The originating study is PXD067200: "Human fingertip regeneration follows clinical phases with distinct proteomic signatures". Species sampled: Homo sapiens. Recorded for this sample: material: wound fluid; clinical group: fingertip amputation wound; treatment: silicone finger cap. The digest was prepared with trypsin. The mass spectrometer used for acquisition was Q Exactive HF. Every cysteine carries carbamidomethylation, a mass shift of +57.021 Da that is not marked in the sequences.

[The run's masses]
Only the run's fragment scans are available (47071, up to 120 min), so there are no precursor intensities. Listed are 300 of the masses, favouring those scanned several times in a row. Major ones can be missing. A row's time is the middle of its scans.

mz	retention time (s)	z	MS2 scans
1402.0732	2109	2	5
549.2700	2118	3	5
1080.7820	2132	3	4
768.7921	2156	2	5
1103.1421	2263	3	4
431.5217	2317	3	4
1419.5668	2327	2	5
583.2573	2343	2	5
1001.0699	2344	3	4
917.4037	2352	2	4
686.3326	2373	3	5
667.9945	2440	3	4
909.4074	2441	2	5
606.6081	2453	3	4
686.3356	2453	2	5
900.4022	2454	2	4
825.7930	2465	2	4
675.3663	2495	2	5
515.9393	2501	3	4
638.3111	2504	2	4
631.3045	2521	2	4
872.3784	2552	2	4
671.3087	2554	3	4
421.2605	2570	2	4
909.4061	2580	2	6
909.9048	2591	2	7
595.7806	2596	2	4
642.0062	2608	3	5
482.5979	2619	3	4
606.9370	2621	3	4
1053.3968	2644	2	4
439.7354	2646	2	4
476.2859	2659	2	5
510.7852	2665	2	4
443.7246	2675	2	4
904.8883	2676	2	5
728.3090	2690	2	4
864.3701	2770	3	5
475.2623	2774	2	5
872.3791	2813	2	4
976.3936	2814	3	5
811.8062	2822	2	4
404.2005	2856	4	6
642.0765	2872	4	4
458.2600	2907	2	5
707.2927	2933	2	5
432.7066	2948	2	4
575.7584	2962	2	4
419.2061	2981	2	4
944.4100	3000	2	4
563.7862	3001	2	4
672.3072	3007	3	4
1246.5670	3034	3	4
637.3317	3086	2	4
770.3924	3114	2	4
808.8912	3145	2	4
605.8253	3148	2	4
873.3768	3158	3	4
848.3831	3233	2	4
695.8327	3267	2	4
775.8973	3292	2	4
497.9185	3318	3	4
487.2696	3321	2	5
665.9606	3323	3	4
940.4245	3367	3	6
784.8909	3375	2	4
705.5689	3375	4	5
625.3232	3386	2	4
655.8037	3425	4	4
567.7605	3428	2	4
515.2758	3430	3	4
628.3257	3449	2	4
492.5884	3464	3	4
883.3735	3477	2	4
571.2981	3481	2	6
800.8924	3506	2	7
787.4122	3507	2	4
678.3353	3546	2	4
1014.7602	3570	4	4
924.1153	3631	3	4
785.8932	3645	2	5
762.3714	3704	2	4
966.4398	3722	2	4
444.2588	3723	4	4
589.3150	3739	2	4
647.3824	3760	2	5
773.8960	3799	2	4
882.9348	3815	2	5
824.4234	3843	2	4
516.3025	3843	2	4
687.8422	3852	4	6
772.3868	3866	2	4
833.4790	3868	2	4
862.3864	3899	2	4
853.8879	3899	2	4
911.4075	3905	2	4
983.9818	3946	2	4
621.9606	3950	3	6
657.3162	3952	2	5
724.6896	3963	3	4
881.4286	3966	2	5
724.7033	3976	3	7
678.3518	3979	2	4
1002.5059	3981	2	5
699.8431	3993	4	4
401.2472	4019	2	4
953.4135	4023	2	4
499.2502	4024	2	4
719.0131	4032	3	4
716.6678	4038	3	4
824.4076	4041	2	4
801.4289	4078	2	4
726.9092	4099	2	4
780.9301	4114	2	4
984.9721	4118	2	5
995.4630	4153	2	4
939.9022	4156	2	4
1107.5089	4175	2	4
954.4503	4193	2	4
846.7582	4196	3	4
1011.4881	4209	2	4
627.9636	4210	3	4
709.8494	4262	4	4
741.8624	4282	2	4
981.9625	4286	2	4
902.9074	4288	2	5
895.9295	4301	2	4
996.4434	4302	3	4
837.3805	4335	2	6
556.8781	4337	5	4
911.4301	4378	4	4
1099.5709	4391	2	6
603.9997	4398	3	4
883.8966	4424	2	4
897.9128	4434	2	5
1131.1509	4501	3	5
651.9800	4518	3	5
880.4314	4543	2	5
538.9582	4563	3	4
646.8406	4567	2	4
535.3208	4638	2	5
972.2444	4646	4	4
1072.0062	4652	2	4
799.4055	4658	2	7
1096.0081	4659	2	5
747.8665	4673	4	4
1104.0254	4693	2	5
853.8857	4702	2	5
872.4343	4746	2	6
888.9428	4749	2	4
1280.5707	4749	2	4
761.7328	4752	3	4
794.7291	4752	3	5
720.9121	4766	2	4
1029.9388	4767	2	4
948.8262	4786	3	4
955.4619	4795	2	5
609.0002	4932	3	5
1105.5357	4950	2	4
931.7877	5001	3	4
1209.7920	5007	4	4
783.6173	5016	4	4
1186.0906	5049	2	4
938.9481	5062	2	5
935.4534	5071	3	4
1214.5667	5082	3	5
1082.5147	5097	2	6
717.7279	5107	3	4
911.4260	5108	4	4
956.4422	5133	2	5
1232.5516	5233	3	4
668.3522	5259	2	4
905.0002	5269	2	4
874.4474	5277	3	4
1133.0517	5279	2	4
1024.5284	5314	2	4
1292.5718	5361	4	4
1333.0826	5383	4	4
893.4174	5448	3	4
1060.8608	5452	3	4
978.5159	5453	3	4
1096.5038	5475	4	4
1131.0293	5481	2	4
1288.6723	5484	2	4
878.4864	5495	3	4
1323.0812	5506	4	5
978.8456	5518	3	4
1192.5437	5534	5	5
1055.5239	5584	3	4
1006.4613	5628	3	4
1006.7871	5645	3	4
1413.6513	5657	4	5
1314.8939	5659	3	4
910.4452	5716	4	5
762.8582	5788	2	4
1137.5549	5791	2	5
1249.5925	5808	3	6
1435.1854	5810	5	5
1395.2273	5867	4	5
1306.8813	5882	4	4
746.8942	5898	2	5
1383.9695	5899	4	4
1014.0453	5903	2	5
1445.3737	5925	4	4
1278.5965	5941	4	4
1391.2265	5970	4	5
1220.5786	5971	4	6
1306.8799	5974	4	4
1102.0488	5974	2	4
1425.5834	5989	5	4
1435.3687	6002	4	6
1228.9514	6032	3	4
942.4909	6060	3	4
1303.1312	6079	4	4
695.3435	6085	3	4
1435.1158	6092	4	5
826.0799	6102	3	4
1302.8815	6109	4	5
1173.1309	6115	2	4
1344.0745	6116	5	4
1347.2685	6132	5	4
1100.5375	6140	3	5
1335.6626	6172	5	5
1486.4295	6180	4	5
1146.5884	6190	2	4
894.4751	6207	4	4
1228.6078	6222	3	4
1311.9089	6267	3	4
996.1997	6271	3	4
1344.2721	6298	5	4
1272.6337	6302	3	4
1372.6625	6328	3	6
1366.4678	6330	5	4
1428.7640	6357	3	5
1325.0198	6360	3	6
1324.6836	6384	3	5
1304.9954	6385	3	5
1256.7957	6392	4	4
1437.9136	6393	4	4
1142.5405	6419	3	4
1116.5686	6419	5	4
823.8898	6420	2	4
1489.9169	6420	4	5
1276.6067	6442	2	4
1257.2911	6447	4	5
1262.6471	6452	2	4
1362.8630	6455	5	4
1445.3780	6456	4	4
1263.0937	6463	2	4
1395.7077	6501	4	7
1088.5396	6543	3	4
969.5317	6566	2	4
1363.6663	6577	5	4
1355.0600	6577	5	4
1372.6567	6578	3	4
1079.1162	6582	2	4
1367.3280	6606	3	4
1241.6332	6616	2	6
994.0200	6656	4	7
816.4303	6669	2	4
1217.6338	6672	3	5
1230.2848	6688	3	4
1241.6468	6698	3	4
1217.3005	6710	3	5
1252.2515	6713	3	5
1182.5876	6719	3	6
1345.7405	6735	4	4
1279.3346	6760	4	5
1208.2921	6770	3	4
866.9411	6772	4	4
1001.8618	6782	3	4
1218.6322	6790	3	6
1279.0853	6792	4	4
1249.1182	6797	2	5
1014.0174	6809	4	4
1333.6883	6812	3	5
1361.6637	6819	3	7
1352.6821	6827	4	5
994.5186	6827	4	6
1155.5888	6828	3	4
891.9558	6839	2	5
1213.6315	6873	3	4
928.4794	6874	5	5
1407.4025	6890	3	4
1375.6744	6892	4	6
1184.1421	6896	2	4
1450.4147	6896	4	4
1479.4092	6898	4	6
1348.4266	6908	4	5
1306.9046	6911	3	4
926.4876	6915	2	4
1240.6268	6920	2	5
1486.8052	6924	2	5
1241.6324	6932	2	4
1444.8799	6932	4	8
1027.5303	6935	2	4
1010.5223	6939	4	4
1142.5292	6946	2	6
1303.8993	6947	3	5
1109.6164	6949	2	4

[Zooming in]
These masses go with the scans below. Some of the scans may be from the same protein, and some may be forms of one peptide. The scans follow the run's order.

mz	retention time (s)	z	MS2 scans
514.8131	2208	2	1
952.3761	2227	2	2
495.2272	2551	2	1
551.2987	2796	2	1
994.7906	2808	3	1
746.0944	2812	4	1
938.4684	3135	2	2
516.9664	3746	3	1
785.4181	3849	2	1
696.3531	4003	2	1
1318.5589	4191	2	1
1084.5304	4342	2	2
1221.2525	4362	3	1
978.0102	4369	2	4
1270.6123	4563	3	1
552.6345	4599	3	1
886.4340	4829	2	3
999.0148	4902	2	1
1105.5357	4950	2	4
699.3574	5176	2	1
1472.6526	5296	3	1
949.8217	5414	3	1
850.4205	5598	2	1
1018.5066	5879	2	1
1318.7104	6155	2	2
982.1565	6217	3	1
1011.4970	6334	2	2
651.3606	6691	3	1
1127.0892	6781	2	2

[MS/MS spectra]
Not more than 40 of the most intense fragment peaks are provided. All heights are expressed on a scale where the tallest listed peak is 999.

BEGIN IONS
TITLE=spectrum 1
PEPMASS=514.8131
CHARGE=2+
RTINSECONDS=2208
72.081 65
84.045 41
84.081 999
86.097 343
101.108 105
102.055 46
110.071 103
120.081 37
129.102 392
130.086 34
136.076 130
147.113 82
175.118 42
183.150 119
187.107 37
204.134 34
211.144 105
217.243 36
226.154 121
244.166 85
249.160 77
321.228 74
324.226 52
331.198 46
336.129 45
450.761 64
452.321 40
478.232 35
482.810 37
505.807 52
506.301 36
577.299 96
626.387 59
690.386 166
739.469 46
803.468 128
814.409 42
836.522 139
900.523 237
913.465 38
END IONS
Match: KPIIGILM[+15.9949]Q
Reliability: 98%
Next best: -
Fragment annotation: 84.081 imm K-NH3; 86.097 imm L/I; 900.523 y8+; 690.386 y6+; 836.522 y8-CH4SO+; 803.468 y7+; 226.154 b2+; 101.108 a1+; 577.299 y5+; 321.228 b3-H2O+; 626.387 y6-CH4SO+; 505.807 p-H2O++; 324.226 internal PII; 739.469 y7-CH4SO+; 84.045 imm Q-NH3; 452.321 b4+; 482.810 p-CH4SO++; 506.301 p-NH3++

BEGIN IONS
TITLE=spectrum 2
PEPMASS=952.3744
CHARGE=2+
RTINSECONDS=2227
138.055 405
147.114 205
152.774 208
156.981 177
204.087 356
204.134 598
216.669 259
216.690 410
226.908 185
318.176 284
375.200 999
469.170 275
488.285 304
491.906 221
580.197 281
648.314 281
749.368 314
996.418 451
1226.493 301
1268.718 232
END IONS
Match: QGENGQM[+15.9949]M[+15.9949]SCTCLGNGK
Reliability: 99%
Next best: -
Fragment annotation: 375.200 y4+; 204.134 y2+; 996.418 y9+; 749.368 y7+; 488.285 y5+; 1226.493 y11-CH4SO+; 318.176 y3+; 648.314 y6+; 469.170 b5-NH3+; 147.114 y1+

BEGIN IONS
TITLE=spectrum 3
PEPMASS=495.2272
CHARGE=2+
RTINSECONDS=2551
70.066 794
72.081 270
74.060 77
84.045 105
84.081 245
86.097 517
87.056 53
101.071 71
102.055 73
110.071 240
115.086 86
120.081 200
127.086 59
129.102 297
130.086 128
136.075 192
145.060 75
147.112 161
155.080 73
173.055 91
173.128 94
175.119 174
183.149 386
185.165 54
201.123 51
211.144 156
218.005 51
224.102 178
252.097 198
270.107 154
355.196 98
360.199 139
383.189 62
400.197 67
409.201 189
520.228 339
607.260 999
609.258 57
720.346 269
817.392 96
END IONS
Match: N[+0.9840]GPLSCGQR
Reliability: 98%
Next best: -
Fragment annotation: 607.260 y5+; 70.066 imm P; 86.097 imm L/I; 183.149 internal PL-CO; 520.228 y4+; 720.346 y6+; 252.097 b3-H2O+; 409.201 y7++; 175.119 y1+; 211.144 internal PL; 270.107 b3+; 360.199 y3+; 84.045 imm Q-NH3; 355.196 a4+; 817.392 y7+; 173.128 internal LS-CO; 173.055 b2+; 145.060 a2+; 155.080 internal GP; 101.071 imm Q; 400.197 y7-H2O++; 383.189 b4+; 127.086 internal GP-CO; 201.123 internal LS

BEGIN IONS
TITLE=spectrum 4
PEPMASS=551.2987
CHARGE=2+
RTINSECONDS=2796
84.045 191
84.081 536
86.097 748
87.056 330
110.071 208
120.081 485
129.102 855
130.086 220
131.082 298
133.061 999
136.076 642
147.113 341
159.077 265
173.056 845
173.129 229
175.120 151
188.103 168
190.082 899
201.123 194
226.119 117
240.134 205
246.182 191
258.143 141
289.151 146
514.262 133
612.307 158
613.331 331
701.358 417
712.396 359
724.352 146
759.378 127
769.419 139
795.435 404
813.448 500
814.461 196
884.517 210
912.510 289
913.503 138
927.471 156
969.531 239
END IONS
Match: VREEVVTVGN
Reliability: 99%
Next best: -
Fragment annotation: 133.061 y1+; 190.082 y2+; 173.056 y2-NH3+; 813.448 b7+; 795.435 b7-H2O+; 712.396 b6+; 613.331 b5+; 87.056 imm N; 912.510 b8+; 969.531 b9+; 884.517 a8+; 240.134 internal TVG-H2O; 84.045 imm E-H2O; 289.151 y3+; 258.143 internal TVG; 514.262 b4+

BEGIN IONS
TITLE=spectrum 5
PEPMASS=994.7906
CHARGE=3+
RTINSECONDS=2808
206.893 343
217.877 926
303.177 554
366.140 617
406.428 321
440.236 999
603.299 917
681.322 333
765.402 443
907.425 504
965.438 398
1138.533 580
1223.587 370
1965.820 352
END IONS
Match: RPGGEPSPEGTTGQSYN[+0.9840]QYSQRYHQR selected as M+1
Reliability: 30%
Next best: RPGGEPSPEGTTGQSYNQ[+0.9840]YSQRYHQR selected as M+1 (confidence 10%); RPGGEPSPEGTTGQ[+0.9840]SYNQYSQRYHQR selected as M+1 (confidence 10%); RPGGEPSPEGTTGQSYNQYSQ[+0.9840]RYHQR selected as M+1 (confidence 10%); something unlisted (confidence 40%)
Fragment annotation for the first candidate: 440.236 y3+; 603.299 y4+; 303.177 y2+; 907.425 b9+

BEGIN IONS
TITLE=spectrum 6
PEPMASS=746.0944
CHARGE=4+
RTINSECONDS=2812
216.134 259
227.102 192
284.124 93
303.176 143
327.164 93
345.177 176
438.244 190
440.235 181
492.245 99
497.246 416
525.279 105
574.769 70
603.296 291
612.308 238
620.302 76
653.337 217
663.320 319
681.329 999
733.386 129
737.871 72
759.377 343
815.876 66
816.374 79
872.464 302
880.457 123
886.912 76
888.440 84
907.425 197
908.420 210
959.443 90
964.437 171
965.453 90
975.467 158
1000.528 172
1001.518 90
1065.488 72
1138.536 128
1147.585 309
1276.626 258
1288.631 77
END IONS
Match: RPGGEPSPEGTTGQSYNQYSQR[+0.9840]YHQR
Reliability: 99%
Next best: -
Fragment annotation: 681.329 b7+; 497.246 b5+; 663.320 b7-H2O+; 603.296 y4+; 653.337 a7+; 908.420 y14++; 907.425 b9+; 227.102 internal EP; 440.235 y3+; 964.437 b10+; 975.467 y7+; 303.176 y2+; 1138.536 y8+; 284.124 internal GEP; 888.440 y6+; 816.374 y12++ isotope; 1065.488 b11+; 574.769 b12-H2O++; 815.876 y12++

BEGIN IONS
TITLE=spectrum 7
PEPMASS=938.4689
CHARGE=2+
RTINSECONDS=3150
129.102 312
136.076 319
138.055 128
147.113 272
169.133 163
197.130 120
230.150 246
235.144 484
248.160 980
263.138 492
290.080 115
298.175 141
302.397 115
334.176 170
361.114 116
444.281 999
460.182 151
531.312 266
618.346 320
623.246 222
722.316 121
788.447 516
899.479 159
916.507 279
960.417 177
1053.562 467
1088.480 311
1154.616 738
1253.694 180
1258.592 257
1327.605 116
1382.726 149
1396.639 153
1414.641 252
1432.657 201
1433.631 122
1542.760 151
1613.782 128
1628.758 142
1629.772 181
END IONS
Match: VYACEVTHQGLSSPVTK
Reliability: 99%
Next best: -
Fragment annotation: 444.281 y4+; 248.160 y2+; 1154.616 y11+; 788.447 y8+; 263.138 b2+; 235.144 a2+; 1053.562 y10+; 618.346 y6+; 136.076 imm Y; 129.102 y1-H2O+; 1088.480 b9+; 916.507 y9+; 147.113 y1+; 531.312 y5+; 1258.592 b11+; 1414.641 b13-H2O+; 230.150 y2-H2O+; 623.246 b5+; 1432.657 b13+; 1629.772 b15+ isotope; 1253.694 y12+; 960.417 b8+; 334.176 b3+; 169.133 internal PV-CO; 899.479 y9-NH3+; 1542.760 y14+; 460.182 internal ACEV; 1382.726 y13+; 1628.758 b15+; 298.175 internal PVT; 1613.782 y15+; 722.316 b6+; 197.130 internal PV; 1327.605 b12-H2O+; 361.114 internal ACE; 290.080 internal CE

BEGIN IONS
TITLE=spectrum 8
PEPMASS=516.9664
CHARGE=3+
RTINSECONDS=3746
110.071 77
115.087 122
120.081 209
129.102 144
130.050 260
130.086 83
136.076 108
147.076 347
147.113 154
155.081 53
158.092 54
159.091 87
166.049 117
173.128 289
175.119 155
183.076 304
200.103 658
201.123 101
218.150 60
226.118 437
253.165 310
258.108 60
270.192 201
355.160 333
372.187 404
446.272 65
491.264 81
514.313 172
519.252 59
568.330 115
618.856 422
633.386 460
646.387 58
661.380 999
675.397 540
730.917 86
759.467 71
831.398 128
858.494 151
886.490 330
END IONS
Match: AQITGYRLTVGLTR
Reliability: 99%
Next best: -
Fragment annotation: 200.103 b2+; 675.397 y12++; 618.856 y11++; 183.076 b2-NH3+; 175.119 y1+; 568.330 y10++; 136.076 imm Y; 730.917 y13-NH3++; 759.467 y7+; 446.272 y4+; 646.387 y6+; 158.092 y1-NH3+
Likely interfering peptide: IRPFFPQQ (2+), giving 147.076 y1+; 270.192 b2+; 372.187 y3+; 514.313 b4+; 519.252 y4+; 661.380 b5+; 886.490 b7+

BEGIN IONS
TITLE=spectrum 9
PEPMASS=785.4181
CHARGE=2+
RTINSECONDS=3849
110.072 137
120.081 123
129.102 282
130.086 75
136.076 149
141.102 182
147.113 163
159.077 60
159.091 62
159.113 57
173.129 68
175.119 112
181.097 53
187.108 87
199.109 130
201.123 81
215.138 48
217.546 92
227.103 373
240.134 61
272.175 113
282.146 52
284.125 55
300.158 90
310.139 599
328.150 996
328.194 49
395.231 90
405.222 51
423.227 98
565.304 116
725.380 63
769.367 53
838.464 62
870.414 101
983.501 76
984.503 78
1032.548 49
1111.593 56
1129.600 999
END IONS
Match: [+26.0157]-EATIPGHLNSYTIK
Reliability: 85%
Next best: something unlisted (confidence 15%)
Fragment annotation: 1129.600 y10+; 328.150 b3+; 310.139 b3-H2O+; 227.103 b2+; 129.102 y1-H2O+; 147.113 y1+; 136.076 imm Y; 110.072 imm H; 199.109 a2+; 565.304 y10++; 423.227 b8++; 300.158 a3+; 130.086 y1-NH3+; 725.380 y6+; 838.464 y7+; 1111.593 y10-H2O+; 405.222 internal IPGH; 1032.548 y9+; 215.138 internal TI

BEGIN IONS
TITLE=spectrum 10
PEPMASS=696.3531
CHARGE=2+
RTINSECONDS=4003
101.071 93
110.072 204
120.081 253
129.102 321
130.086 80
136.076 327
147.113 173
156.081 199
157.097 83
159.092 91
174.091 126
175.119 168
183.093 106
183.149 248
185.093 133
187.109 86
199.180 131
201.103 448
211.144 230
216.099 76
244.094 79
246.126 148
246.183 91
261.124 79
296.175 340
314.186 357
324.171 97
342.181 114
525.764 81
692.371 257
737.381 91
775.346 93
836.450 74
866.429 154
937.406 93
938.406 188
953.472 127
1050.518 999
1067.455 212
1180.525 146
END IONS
Match: [+42.0106]-WLPSSSPVTGYR
Reliability: 35%
Next best: something unlisted (confidence 65%)
Fragment annotation: 1050.518 y10+; 201.103 a1+; 314.186 a2+; 136.076 imm Y; 692.371 y6+; 183.149 internal LP-CO; 211.144 internal LP; 175.119 y1+; 866.429 y8+; 185.093 internal PS; 953.472 y9+; 342.181 b2+; 324.171 b2-H2O+; 159.092 imm W; 157.097 internal PS-CO; 525.764 y10++

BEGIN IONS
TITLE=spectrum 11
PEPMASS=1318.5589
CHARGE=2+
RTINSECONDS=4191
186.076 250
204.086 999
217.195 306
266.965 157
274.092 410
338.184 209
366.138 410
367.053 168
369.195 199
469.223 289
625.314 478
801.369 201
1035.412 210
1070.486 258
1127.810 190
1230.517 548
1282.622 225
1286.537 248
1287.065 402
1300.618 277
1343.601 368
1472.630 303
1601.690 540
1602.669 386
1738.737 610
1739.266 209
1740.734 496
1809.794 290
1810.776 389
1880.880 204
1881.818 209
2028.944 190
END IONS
Match: FGFCPM[+15.9949]AAHEEICTTNEGVMYR
Reliability: 90%
Next best: -
Fragment annotation: 1738.737 y14+; 1230.517 y10+; 1601.690 y13+; 625.314 y5+; 1343.601 y11+; 1472.630 y12+; 1809.794 y15+; 469.223 y3+; 1070.486 y9+; 1035.412 b9+; 338.184 y2+

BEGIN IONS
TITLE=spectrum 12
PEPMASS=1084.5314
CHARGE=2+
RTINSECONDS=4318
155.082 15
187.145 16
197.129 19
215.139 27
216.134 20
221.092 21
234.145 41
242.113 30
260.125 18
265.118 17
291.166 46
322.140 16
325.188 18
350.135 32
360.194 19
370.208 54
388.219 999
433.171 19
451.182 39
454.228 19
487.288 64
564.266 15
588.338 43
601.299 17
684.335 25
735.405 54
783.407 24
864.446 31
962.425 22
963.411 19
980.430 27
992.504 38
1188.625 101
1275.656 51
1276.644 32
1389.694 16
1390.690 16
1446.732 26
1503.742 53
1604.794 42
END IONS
Match: ITYGETGGNSPVQEFTVPGSK
Reliability: 99%
Next best: -
Fragment annotation: 388.219 y4+; 1188.625 y11+; 487.288 y5+; 370.208 y4-H2O+; 735.405 y7+; 1503.742 y15+; 1275.656 y12+; 291.166 y3+; 588.338 y6+; 1604.794 y16+; 234.145 y2+; 451.182 internal TYGE; 992.504 y9+; 350.135 internal YGE; 864.446 y8+; 242.113 internal PGS; 215.139 b2+; 980.430 b10+; 1446.732 y14+; 962.425 b10-H2O+; 221.092 internal YG; 216.134 y2-H2O+; 197.129 b2-H2O+; 360.194 b3-H2O+; 963.411 b10-NH3+; 454.228 internal PVQE; 325.188 internal PVQ; 265.118 internal TY; 601.299 internal PVQEF; 187.145 a2+; 1390.690 y13+ isotope; 1389.694 y13+; 322.140 internal TYG; 564.266 b5+; 155.082 internal PG

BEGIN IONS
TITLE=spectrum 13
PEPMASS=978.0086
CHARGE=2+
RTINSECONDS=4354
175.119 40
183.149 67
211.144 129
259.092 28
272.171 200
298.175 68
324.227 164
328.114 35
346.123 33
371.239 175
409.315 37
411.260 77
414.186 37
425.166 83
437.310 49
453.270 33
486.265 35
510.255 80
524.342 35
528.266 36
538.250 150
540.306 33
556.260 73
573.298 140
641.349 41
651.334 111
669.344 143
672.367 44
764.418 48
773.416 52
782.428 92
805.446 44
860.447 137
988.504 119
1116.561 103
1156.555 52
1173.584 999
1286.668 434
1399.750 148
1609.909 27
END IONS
Match: EESPLLIGQQSTVSDVPR
Reliability: 99%
Next best: -
Fragment annotation: 1173.584 y11+; 1286.668 y12+; 272.171 y2+; 371.239 y3+; 324.227 internal PLL; 538.250 b5-H2O+; 1399.750 y13+; 669.344 b6+; 573.298 y5+; 860.447 y8+; 211.144 internal PL; 988.504 y9+; 651.334 b6-H2O+; 1116.561 y10+; 782.428 b7+; 425.166 b4-H2O+; 411.260 internal SPLL; 556.260 b5+; 298.175 internal SPL; 183.149 internal PL-CO; 1156.555 y11-NH3+; 773.416 y7+; 437.310 internal PLLI; 764.418 b7-H2O+; 672.367 y6+; 805.446 y15++; 641.349 a6+; 175.119 y1+; 528.266 a5+; 328.114 b3-H2O+; 486.265 y4+; 346.123 b3+; 259.092 b2+

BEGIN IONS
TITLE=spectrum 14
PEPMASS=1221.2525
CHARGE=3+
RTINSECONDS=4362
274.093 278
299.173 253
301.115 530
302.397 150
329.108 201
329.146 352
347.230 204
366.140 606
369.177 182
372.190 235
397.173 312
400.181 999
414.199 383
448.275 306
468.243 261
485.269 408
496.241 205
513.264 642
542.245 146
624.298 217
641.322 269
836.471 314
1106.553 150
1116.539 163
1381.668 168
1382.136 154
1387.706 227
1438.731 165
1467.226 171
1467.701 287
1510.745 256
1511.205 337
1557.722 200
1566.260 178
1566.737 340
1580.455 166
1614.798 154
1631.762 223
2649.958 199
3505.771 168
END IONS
Match: unidentified

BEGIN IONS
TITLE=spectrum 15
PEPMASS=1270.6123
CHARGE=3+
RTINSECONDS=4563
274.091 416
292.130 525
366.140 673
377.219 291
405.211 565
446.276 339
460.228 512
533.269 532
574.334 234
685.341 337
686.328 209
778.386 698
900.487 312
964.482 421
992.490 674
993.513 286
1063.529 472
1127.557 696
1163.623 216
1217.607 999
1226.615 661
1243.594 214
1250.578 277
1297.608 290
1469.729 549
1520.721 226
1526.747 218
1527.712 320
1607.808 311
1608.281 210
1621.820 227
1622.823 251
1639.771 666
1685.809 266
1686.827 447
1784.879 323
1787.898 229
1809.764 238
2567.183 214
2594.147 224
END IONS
Match: AAVYQPQPHPQPPPYGHCVTDSGVVYSVGM[+15.9949]QWLK
Reliability: 90%
Next best: -
Fragment annotation: 1217.607 b11+; 778.386 y6+; 1127.557 y9+; 992.490 b9+; 1226.615 y10+; 405.211 b4+; 1469.729 y13+; 533.269 b5+; 292.130 internal YQ; 460.228 internal PQPH; 1686.827 y15+ isotope; 964.482 y8+; 446.276 y3+; 685.341 internal PQPHPQ; 1784.879 y16+; 900.487 y8-CH4SO+; 377.219 a4+; 1297.608 b12-NH3+; 1685.809 y15+; 1622.823 y15-CH4SO+ isotope; 574.334 y4+; 1621.820 y15-CH4SO+; 2567.183 b24-NH3+

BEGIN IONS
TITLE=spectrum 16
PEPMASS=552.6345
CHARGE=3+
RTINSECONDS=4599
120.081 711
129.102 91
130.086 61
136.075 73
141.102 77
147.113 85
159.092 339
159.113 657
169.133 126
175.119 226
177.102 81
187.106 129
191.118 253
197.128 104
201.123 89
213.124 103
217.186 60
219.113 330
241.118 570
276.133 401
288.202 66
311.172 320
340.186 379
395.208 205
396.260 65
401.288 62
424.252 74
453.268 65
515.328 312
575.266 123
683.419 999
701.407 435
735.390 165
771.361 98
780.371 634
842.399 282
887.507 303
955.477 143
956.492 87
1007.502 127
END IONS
Match: [+26.0157]-VDVIPVNLPGEHGQR
Reliability: 40%
Next best: something unlisted (confidence 60%)
Fragment annotation: 780.371 y7+; 241.118 b2+; 340.186 b3+; 311.172 internal PVN; 175.119 y1+; 1007.502 y9+; 213.124 a2+; 424.252 internal IPVN; 453.268 b4+

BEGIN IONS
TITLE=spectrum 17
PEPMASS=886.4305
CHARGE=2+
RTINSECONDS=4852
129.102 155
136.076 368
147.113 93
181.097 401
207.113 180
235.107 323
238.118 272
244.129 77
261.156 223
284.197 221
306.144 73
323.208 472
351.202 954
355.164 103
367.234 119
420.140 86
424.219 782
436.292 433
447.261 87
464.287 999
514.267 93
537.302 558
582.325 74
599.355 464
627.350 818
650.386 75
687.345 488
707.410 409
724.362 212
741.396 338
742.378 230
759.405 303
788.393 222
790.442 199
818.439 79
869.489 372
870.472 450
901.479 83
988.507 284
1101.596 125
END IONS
Match: YAASS[+27.9949]YLSLTPEQWK
Reliability: 50%
Next best: YAAS[+27.9949]SYLSLTPEQWK (confidence 40%)
Fragment annotation for the first candidate: 687.345 y5+; 136.076 imm Y; 235.107 b2+; 988.507 y8+; 788.393 y6+; 207.113 a2+; 129.102 y1-H2O+; 1101.596 y9+; 147.113 y1+; 901.479 y7+; 306.144 b3+

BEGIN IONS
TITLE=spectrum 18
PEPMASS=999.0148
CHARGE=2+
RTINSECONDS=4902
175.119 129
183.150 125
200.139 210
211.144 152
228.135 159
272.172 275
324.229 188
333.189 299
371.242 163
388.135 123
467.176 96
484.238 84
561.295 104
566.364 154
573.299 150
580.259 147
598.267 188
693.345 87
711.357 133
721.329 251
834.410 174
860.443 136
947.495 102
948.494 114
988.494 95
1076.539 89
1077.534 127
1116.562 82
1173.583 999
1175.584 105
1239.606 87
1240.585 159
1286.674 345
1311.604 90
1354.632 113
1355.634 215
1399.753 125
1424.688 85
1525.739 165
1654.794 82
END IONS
Against scan 13, the neutral mass is about 42.01 Da heavier. The peaks in common include that scan's y3+, y5+, y8+, y9+, y10+, y11+, y12+ and y13+. Shifted by that mass: scan 13's b3+ to 388.135, b5+ to 598.267, b6+ to 711.357.
Match: [+42.0106]-EESPLLIGQQSTVSDVPR
Reliability: 85%
Next best: something unlisted (confidence 15%)
Fragment annotation: 1173.583 y11+; 1286.674 y12+; 272.172 y2+; 598.267 b5+; 324.229 internal PLL; 371.242 y3+; 211.144 internal PL; 573.299 y5+; 580.259 b5-H2O+; 860.443 y8+; 711.357 b6+; 175.119 y1+; 1399.753 y13+; 183.150 internal PL-CO; 388.135 b3+; 467.176 b4-H2O+; 988.494 y9+; 693.345 b6-H2O+; 1116.562 y10+

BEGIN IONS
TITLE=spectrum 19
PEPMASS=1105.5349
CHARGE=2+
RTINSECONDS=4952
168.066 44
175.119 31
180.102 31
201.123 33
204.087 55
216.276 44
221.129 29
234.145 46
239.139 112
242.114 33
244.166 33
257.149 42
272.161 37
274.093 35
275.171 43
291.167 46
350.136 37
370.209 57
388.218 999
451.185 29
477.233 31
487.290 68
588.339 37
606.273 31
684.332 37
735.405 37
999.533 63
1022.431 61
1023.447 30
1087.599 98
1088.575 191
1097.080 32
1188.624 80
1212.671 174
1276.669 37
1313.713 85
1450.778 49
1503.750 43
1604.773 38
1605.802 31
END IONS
Compared with scan 12, the neutral mass is about 42.01 Da heavier. The peaks in common include scan 12's y3+, y4+, y5+, y6+, y7+, y11+, y15+ and y16+. Shifted by that mass: scan 12's b2+ to 257.149, b5+ to 606.273, b10+ to 1022.431.
Match: [+42.0106]-ITYGETGGNSPVQEFTVPGSK
Reliability: 85%
Next best: something unlisted (confidence 15%)
Fragment annotation: 388.218 y4+; 239.139 b2-H2O+; 1188.624 y11+; 487.290 y5+; 1022.431 b10+; 370.209 y4-H2O+; 234.145 y2+; 291.167 y3+; 1503.750 y15+; 257.149 b2+; 1604.773 y16+; 735.405 y7+; 350.136 internal YGE; 588.339 y6+; 242.114 internal PGS; 201.123 internal TV; 606.273 b5+; 477.233 b4+; 451.185 internal TYGE

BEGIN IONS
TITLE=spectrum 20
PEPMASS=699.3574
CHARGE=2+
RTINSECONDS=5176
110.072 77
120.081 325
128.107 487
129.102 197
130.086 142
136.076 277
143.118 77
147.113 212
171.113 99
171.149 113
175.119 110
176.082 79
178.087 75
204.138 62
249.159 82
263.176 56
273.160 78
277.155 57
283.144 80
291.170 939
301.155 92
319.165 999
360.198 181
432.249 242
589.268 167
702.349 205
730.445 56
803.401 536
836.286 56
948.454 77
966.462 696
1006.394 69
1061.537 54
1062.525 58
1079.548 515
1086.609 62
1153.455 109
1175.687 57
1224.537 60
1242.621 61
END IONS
Match: [+42.0106]-IYLYTLNDNAR
Reliability: 70%
Next best: something unlisted (confidence 30%)
Fragment annotation: 319.165 b2+; 291.170 a2+; 966.462 y8+; 803.401 y7+; 1079.548 y9+; 128.107 a1+; 136.076 imm Y; 432.249 b3+; 702.349 y6+; 360.198 y3+; 589.268 y5+; 175.119 y1+; 301.155 b2-H2O+; 249.159 internal YL-CO; 948.454 y8-H2O+; 1242.621 y10+; 1062.525 y9-NH3+; 277.155 internal YL; 1061.537 y9-H2O+

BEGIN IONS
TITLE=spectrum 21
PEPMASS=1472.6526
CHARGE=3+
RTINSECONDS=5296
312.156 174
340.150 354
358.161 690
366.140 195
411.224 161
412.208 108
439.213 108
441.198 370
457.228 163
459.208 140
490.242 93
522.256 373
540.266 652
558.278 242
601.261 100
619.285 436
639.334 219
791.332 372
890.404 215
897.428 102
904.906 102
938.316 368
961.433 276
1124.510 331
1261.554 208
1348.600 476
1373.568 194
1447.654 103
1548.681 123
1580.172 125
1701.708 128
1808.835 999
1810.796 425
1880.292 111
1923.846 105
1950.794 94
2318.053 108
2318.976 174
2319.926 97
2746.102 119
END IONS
Match: EEVVTVGNSVNEGLN[+0.9840]QPTDDSCFDPYTVSHYAVGDEWER
Reliability: 65%
Next best: EEVVTVGNSVNEGLNQ[+0.9840]PTDDSCFDPYTVSHYAVGDEWER (confidence 15%); something unlisted (confidence 20%)
Fragment annotation for the first candidate: 1808.835 y15+; 358.161 b3+; 540.266 b5-H2O+; 1348.600 y11+; 619.285 y4+; 791.332 y6+; 340.150 b3-H2O+; 1124.510 y9+; 961.433 y8+; 558.278 b5+; 639.334 b6-H2O+; 890.404 y7+; 1261.554 y10+; 1373.568 y23++; 457.228 b4+; 1701.708 y29++; 1580.172 y27++; 1548.681 y13+; 2746.102 y23+; 1880.292 y33++; 439.213 b4-H2O+; 1923.846 y16+; 1447.654 y12+; 897.428 b9-H2O+; 904.906 y15++; 601.261 y4-H2O+; 490.242 y3+

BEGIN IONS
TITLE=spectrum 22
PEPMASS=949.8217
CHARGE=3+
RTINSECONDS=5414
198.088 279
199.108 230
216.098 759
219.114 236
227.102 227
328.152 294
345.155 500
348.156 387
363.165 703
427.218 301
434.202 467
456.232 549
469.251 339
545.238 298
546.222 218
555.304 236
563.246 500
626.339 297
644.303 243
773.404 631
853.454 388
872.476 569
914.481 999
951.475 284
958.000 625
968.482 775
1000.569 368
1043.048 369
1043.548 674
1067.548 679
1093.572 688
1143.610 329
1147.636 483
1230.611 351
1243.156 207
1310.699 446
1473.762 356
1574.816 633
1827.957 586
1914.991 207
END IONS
Match: NTFAEVTGLSPGVTYYFKVFAVSHGR
Reliability: 99%
Next best: -
Fragment annotation: 914.481 y16++; 216.098 b2+; 363.165 b3+; 1093.572 y20++; 1043.548 y19++ isotope; 1574.816 y13+; 773.404 y7+; 958.000 y17++; 1827.957 y16+; 872.476 y8+; 456.232 y4+; 563.246 b5+; 345.155 b3-H2O+; 1147.636 y10+; 434.202 b4+; 1310.699 y11+; 348.156 internal FAE; 1043.048 y19++; 1000.569 y9+; 1473.762 y12+; 545.238 b5-H2O+; 626.339 y6+; 198.088 b2-H2O+; 644.303 b6-H2O+; 219.114 internal FA; 555.304 y5+; 546.222 b5-NH3+; 1243.156 y23++; 1914.991 y17+

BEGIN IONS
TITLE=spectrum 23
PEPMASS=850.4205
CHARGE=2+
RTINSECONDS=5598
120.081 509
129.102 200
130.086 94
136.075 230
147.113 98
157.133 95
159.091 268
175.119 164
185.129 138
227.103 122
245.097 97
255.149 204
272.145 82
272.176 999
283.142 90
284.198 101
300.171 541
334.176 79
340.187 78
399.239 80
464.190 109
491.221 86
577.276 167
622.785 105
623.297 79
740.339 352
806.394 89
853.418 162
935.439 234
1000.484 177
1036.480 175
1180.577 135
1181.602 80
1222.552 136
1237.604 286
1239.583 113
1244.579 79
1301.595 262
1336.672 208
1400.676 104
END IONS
Match: WIVGPM[+15.9949]FLYLCER
Reliability: 99%
Next best: -
Fragment annotation: 272.176 a2+; 300.171 b2+; 120.081 imm F; 740.339 y5+; 1237.604 y10-CH4SO+; 159.091 imm W; 1301.595 y10+; 136.075 imm Y; 1336.672 y11-CH4SO+; 1000.484 y7+; 577.276 y4+; 175.119 y1+; 853.418 y6+; 1180.577 y9-CH4SO+; 464.190 y3+; 622.785 y9++; 1400.676 y11+; 245.097 internal PM[+15.9949]; 399.239 b3+; 1244.579 y9+

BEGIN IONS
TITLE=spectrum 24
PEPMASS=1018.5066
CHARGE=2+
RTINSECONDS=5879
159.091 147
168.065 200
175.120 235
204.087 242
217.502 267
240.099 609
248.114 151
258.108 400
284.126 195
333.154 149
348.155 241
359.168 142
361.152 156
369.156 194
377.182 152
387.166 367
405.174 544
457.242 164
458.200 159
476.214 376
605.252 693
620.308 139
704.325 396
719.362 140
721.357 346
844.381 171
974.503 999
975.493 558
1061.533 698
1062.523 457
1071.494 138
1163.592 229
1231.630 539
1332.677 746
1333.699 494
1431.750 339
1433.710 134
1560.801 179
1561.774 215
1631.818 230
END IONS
Match: [+42.0106]-NTFAEVTGLSPGVTYYFK
Reliability: 90%
Next best: -
Fragment annotation: 974.503 y8+; 1332.677 y12+; 1061.533 y9+; 605.252 b5+; 240.099 b2-H2O+; 975.493 b9+; 405.174 b3+; 1231.630 y11+; 1062.523 b10+; 258.108 b2+; 704.325 b6+; 476.214 b4+; 387.166 b3-H2O+; 721.357 y5+; 1431.750 y13+; 348.155 internal FAE; 1631.818 y15+; 1561.774 b15-H2O+; 1560.801 y14+; 844.381 b8-H2O+; 457.242 y3+; 458.200 b4-H2O+; 377.182 a3+; 620.308 y4+

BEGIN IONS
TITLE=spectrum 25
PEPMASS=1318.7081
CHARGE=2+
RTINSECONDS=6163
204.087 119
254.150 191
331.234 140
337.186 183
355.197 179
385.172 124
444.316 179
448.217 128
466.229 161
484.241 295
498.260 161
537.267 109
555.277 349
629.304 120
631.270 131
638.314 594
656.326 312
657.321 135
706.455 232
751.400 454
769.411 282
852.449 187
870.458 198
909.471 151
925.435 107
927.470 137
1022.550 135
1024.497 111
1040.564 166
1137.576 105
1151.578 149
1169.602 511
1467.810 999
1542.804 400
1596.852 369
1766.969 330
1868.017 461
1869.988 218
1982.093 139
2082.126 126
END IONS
Match: PGVTEATITGLEPGTEYTIYVIALK
Reliability: 99%
Next best: -
Fragment annotation: 1467.810 y13+; 638.314 b7-H2O+; 1169.602 b12+; 1868.017 y17+; 751.400 b8-H2O+; 1596.852 y14+; 555.277 b6+; 1766.969 y16+; 656.326 b7+; 484.241 b5+; 769.411 b8+; 706.455 y6+; 870.458 b9+; 254.150 b3+; 852.449 b9-H2O+; 337.186 b4-H2O+; 355.197 b4+; 444.316 y4+; 1040.564 b11+; 466.229 b5-H2O+; 909.471 b10-H2O+; 331.234 y3+; 927.470 b10+; 1022.550 b11-H2O+; 2082.126 y19+; 385.172 internal EPGT; 537.267 b6-H2O+

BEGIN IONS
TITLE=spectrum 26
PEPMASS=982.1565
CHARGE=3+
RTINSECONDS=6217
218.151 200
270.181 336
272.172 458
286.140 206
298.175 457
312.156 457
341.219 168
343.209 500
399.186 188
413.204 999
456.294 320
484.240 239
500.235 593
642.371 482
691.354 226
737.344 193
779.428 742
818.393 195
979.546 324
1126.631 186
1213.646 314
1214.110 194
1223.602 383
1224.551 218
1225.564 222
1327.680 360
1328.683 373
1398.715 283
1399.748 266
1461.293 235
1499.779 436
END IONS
Match: [+26.0157]-TGLDSPTGIDFSDITANSFTVHWIAPR
Reliability: 90%
Next best: -
Fragment annotation: 413.204 b4+; 779.428 y6+; 500.235 b5+; 343.209 y3+; 642.371 y5+; 272.172 y2+; 298.175 b3+; 1499.779 y13+; 1328.683 y11+ isotope; 1327.680 y11+; 270.181 a3+; 979.546 y8+; 456.294 y4+; 1213.646 y10+; 1398.715 y12+; 484.240 internal PTGID; 691.354 y12-NH3++; 286.140 internal GLD; 1214.110 y22-H2O++; 737.344 b8-H2O+; 1126.631 y9+

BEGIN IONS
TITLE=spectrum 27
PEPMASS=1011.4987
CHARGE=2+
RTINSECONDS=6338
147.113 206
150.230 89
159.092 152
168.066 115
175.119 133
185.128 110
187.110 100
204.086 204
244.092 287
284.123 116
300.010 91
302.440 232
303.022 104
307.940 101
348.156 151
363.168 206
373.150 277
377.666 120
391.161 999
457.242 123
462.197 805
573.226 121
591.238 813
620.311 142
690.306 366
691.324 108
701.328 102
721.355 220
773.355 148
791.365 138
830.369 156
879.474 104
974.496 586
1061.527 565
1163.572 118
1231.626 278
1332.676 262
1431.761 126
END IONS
Relative to scan 24, this peptide measures about 14.02 Da lighter. The peaks in common include that scan's y3+, y4+, y5+, y8+, y9+, y11+, y12+ and y13+. Moved by the same mass: that scan's b2+ to 244.092, b3+ to 391.161, b4+ to 462.197, b5+ to 591.238, b6+ to 690.306.
Match: [+27.9949]-NTFAEVTGLSPGVTYYFK
Reliability: 85%
Next best: something unlisted (confidence 15%)
Fragment annotation: 391.161 b3+; 591.238 b5+; 462.197 b4+; 974.496 y8+; 1061.527 y9+; 690.306 b6+; 244.092 b2+; 1231.626 y11+; 373.150 b3-H2O+; 1332.676 y12+; 721.355 y5+; 147.113 y1+; 363.168 a3+; 830.369 b8-H2O+; 348.156 internal FAE; 773.355 b7-H2O+; 620.311 y4+; 791.365 b7+; 1431.761 y13+; 457.242 y3+; 573.226 b5-H2O+

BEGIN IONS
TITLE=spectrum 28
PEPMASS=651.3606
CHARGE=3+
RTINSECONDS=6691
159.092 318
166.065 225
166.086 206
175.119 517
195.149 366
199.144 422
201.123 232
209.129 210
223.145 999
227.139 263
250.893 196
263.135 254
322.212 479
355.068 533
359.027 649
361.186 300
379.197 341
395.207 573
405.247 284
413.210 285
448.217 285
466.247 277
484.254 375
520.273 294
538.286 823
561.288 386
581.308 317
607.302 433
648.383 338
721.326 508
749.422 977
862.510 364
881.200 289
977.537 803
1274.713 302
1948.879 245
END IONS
Match: [+26.0157]-VTWAPPPSIDLTNFLVR
Reliability: 85%
Next best: something unlisted (confidence 15%)
Fragment annotation: 749.422 y6+; 977.537 y8+; 395.207 b3-H2O+; 175.119 y1+; 199.144 a2+; 484.254 b4+; 862.510 y7+; 379.197 internal PPPS; 648.383 y5+; 159.092 imm W; 581.308 b5+; 1274.713 y11+; 466.247 b4-H2O+; 227.139 b2+; 201.123 internal SI; 209.129 b2-H2O+

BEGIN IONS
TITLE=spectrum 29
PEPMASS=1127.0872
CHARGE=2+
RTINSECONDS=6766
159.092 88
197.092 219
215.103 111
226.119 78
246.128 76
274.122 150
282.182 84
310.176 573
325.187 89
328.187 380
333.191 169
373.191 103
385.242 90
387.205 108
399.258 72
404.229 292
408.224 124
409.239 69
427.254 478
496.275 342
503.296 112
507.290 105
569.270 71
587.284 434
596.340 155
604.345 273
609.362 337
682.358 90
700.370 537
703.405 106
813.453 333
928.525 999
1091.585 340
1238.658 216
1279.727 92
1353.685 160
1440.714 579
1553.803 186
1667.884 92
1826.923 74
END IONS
Match: [+42.0106]-ATLVCLISDFYPGAVTVAWK
Reliability: 90%
Next best: -
Fragment annotation: 928.525 y9+; 1440.714 y13+; 310.176 b3-H2O+; 700.370 b6+; 427.254 b4+; 587.284 b5+; 328.187 b3+; 1091.585 y10+; 813.453 b7+; 404.229 y3+; 604.345 y5+; 197.092 b2-H2O+; 1238.658 y11+; 1553.803 y14+; 333.191 y2+; 1353.685 y12+; 274.122 internal CL; 503.296 y4+; 215.103 b2+; 387.205 y3-NH3+; 703.405 y6+; 373.191 internal LVC; 682.358 b6-H2O+; 325.187 internal PGAV; 159.092 imm W; 226.119 internal PGA; 246.128 internal CL-CO; 1826.923 y16+; 399.258 a4+; 569.270 b5-H2O+; 409.239 b4-H2O+

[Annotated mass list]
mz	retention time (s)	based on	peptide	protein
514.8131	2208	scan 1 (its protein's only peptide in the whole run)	KPIIGILM[+15.9949]Q	GGH (rests on one peptide)
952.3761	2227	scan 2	QGENGQM[+15.9949]M[+15.9949]SCTCLGNGK	FN1
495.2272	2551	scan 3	N[+0.9840]GPLSCGQR	F12
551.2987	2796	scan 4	VREEVVTVGN	FN1
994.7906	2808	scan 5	RPGGEPSPEGTTGQSYN[+0.9840]QYSQRYHQR selected as M+1 (only a guess)	FN1, if the peptide is right
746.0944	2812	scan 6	RPGGEPSPEGTTGQSYNQYSQR[+0.9840]YHQR	FN1
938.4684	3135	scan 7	VYACEVTHQGLSSPVTK	Immunoglobulin kappa light chain (P0DOX7) (or a close relative)
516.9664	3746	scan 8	AQITGYRLTVGLTR	FN1
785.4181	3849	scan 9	[+26.0157]-EATIPGHLNSYTIK	FN1
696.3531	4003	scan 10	[+42.0106]-WLPSSSPVTGYR (only a guess)	FN1, if the peptide is right
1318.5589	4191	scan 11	FGFCPM[+15.9949]AAHEEICTTNEGVMYR	FN1
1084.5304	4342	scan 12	ITYGETGGNSPVQEFTVPGSK	FN1
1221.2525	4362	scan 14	unlabelled	-
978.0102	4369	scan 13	EESPLLIGQQSTVSDVPR	FN1
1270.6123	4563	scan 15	AAVYQPQPHPQPPPYGHCVTDSGVVYSVGM[+15.9949]QWLK	FN1
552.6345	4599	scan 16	[+26.0157]-VDVIPVNLPGEHGQR (only a guess)	FN1, if the peptide is right
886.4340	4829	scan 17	YAASS[+27.9949]YLSLTPEQWK (site uncertain)	IGLC2 (or a close relative)
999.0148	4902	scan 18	[+42.0106]-EESPLLIGQQSTVSDVPR	FN1
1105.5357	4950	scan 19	[+42.0106]-ITYGETGGNSPVQEFTVPGSK	FN1
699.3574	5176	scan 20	[+42.0106]-IYLYTLNDNAR (uncertain)	FN1, if the peptide is right
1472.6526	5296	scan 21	EEVVTVGNSVNEGLN[+0.9840]QPTDDSCFDPYTVSHYAVGDEWER (uncertain)	FN1, if the peptide is right
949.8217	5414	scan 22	NTFAEVTGLSPGVTYYFKVFAVSHGR	FN1
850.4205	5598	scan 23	WIVGPM[+15.9949]FLYLCER	CYBB
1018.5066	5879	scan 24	[+42.0106]-NTFAEVTGLSPGVTYYFK	FN1
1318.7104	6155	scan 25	PGVTEATITGLEPGTEYTIYVIALK	FN1
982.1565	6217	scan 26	[+26.0157]-TGLDSPTGIDFSDITANSFTVHWIAPR	FN1
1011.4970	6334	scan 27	[+27.9949]-NTFAEVTGLSPGVTYYFK	FN1
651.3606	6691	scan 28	[+26.0157]-VTWAPPPSIDLTNFLVR	FN1
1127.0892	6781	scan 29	[+42.0106]-ATLVCLISDFYPGAVTVAWK	IGLC2 (or a close relative)

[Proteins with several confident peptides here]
- Scans 2, 4, 6, 8, 9, 11, 12, 13, 15, 18, 19, 22, 24, 25, 26, 27 and 28: 14 peptides of Fibronectin (FN1, P02751). These scans cover residues 291-324, 458-479, 656-669, 959-984, 1022-1035, 1376-1392, 1447-1473, 1526-1543, 1571-1591, 2044-2068, 2274-2283, 2358-2374 and 2426-2451 of its 2477 residues. Scans 5, 10, 16, 20 and 21 may belong here too.
- Scans 17 and 29: 2 peptides of Immunoglobulin lambda constant 2 (IGLC2, P0DOY2). These scans cover residues 24-43 and 66-80 of its 106 residues. Each could also come from a close relative.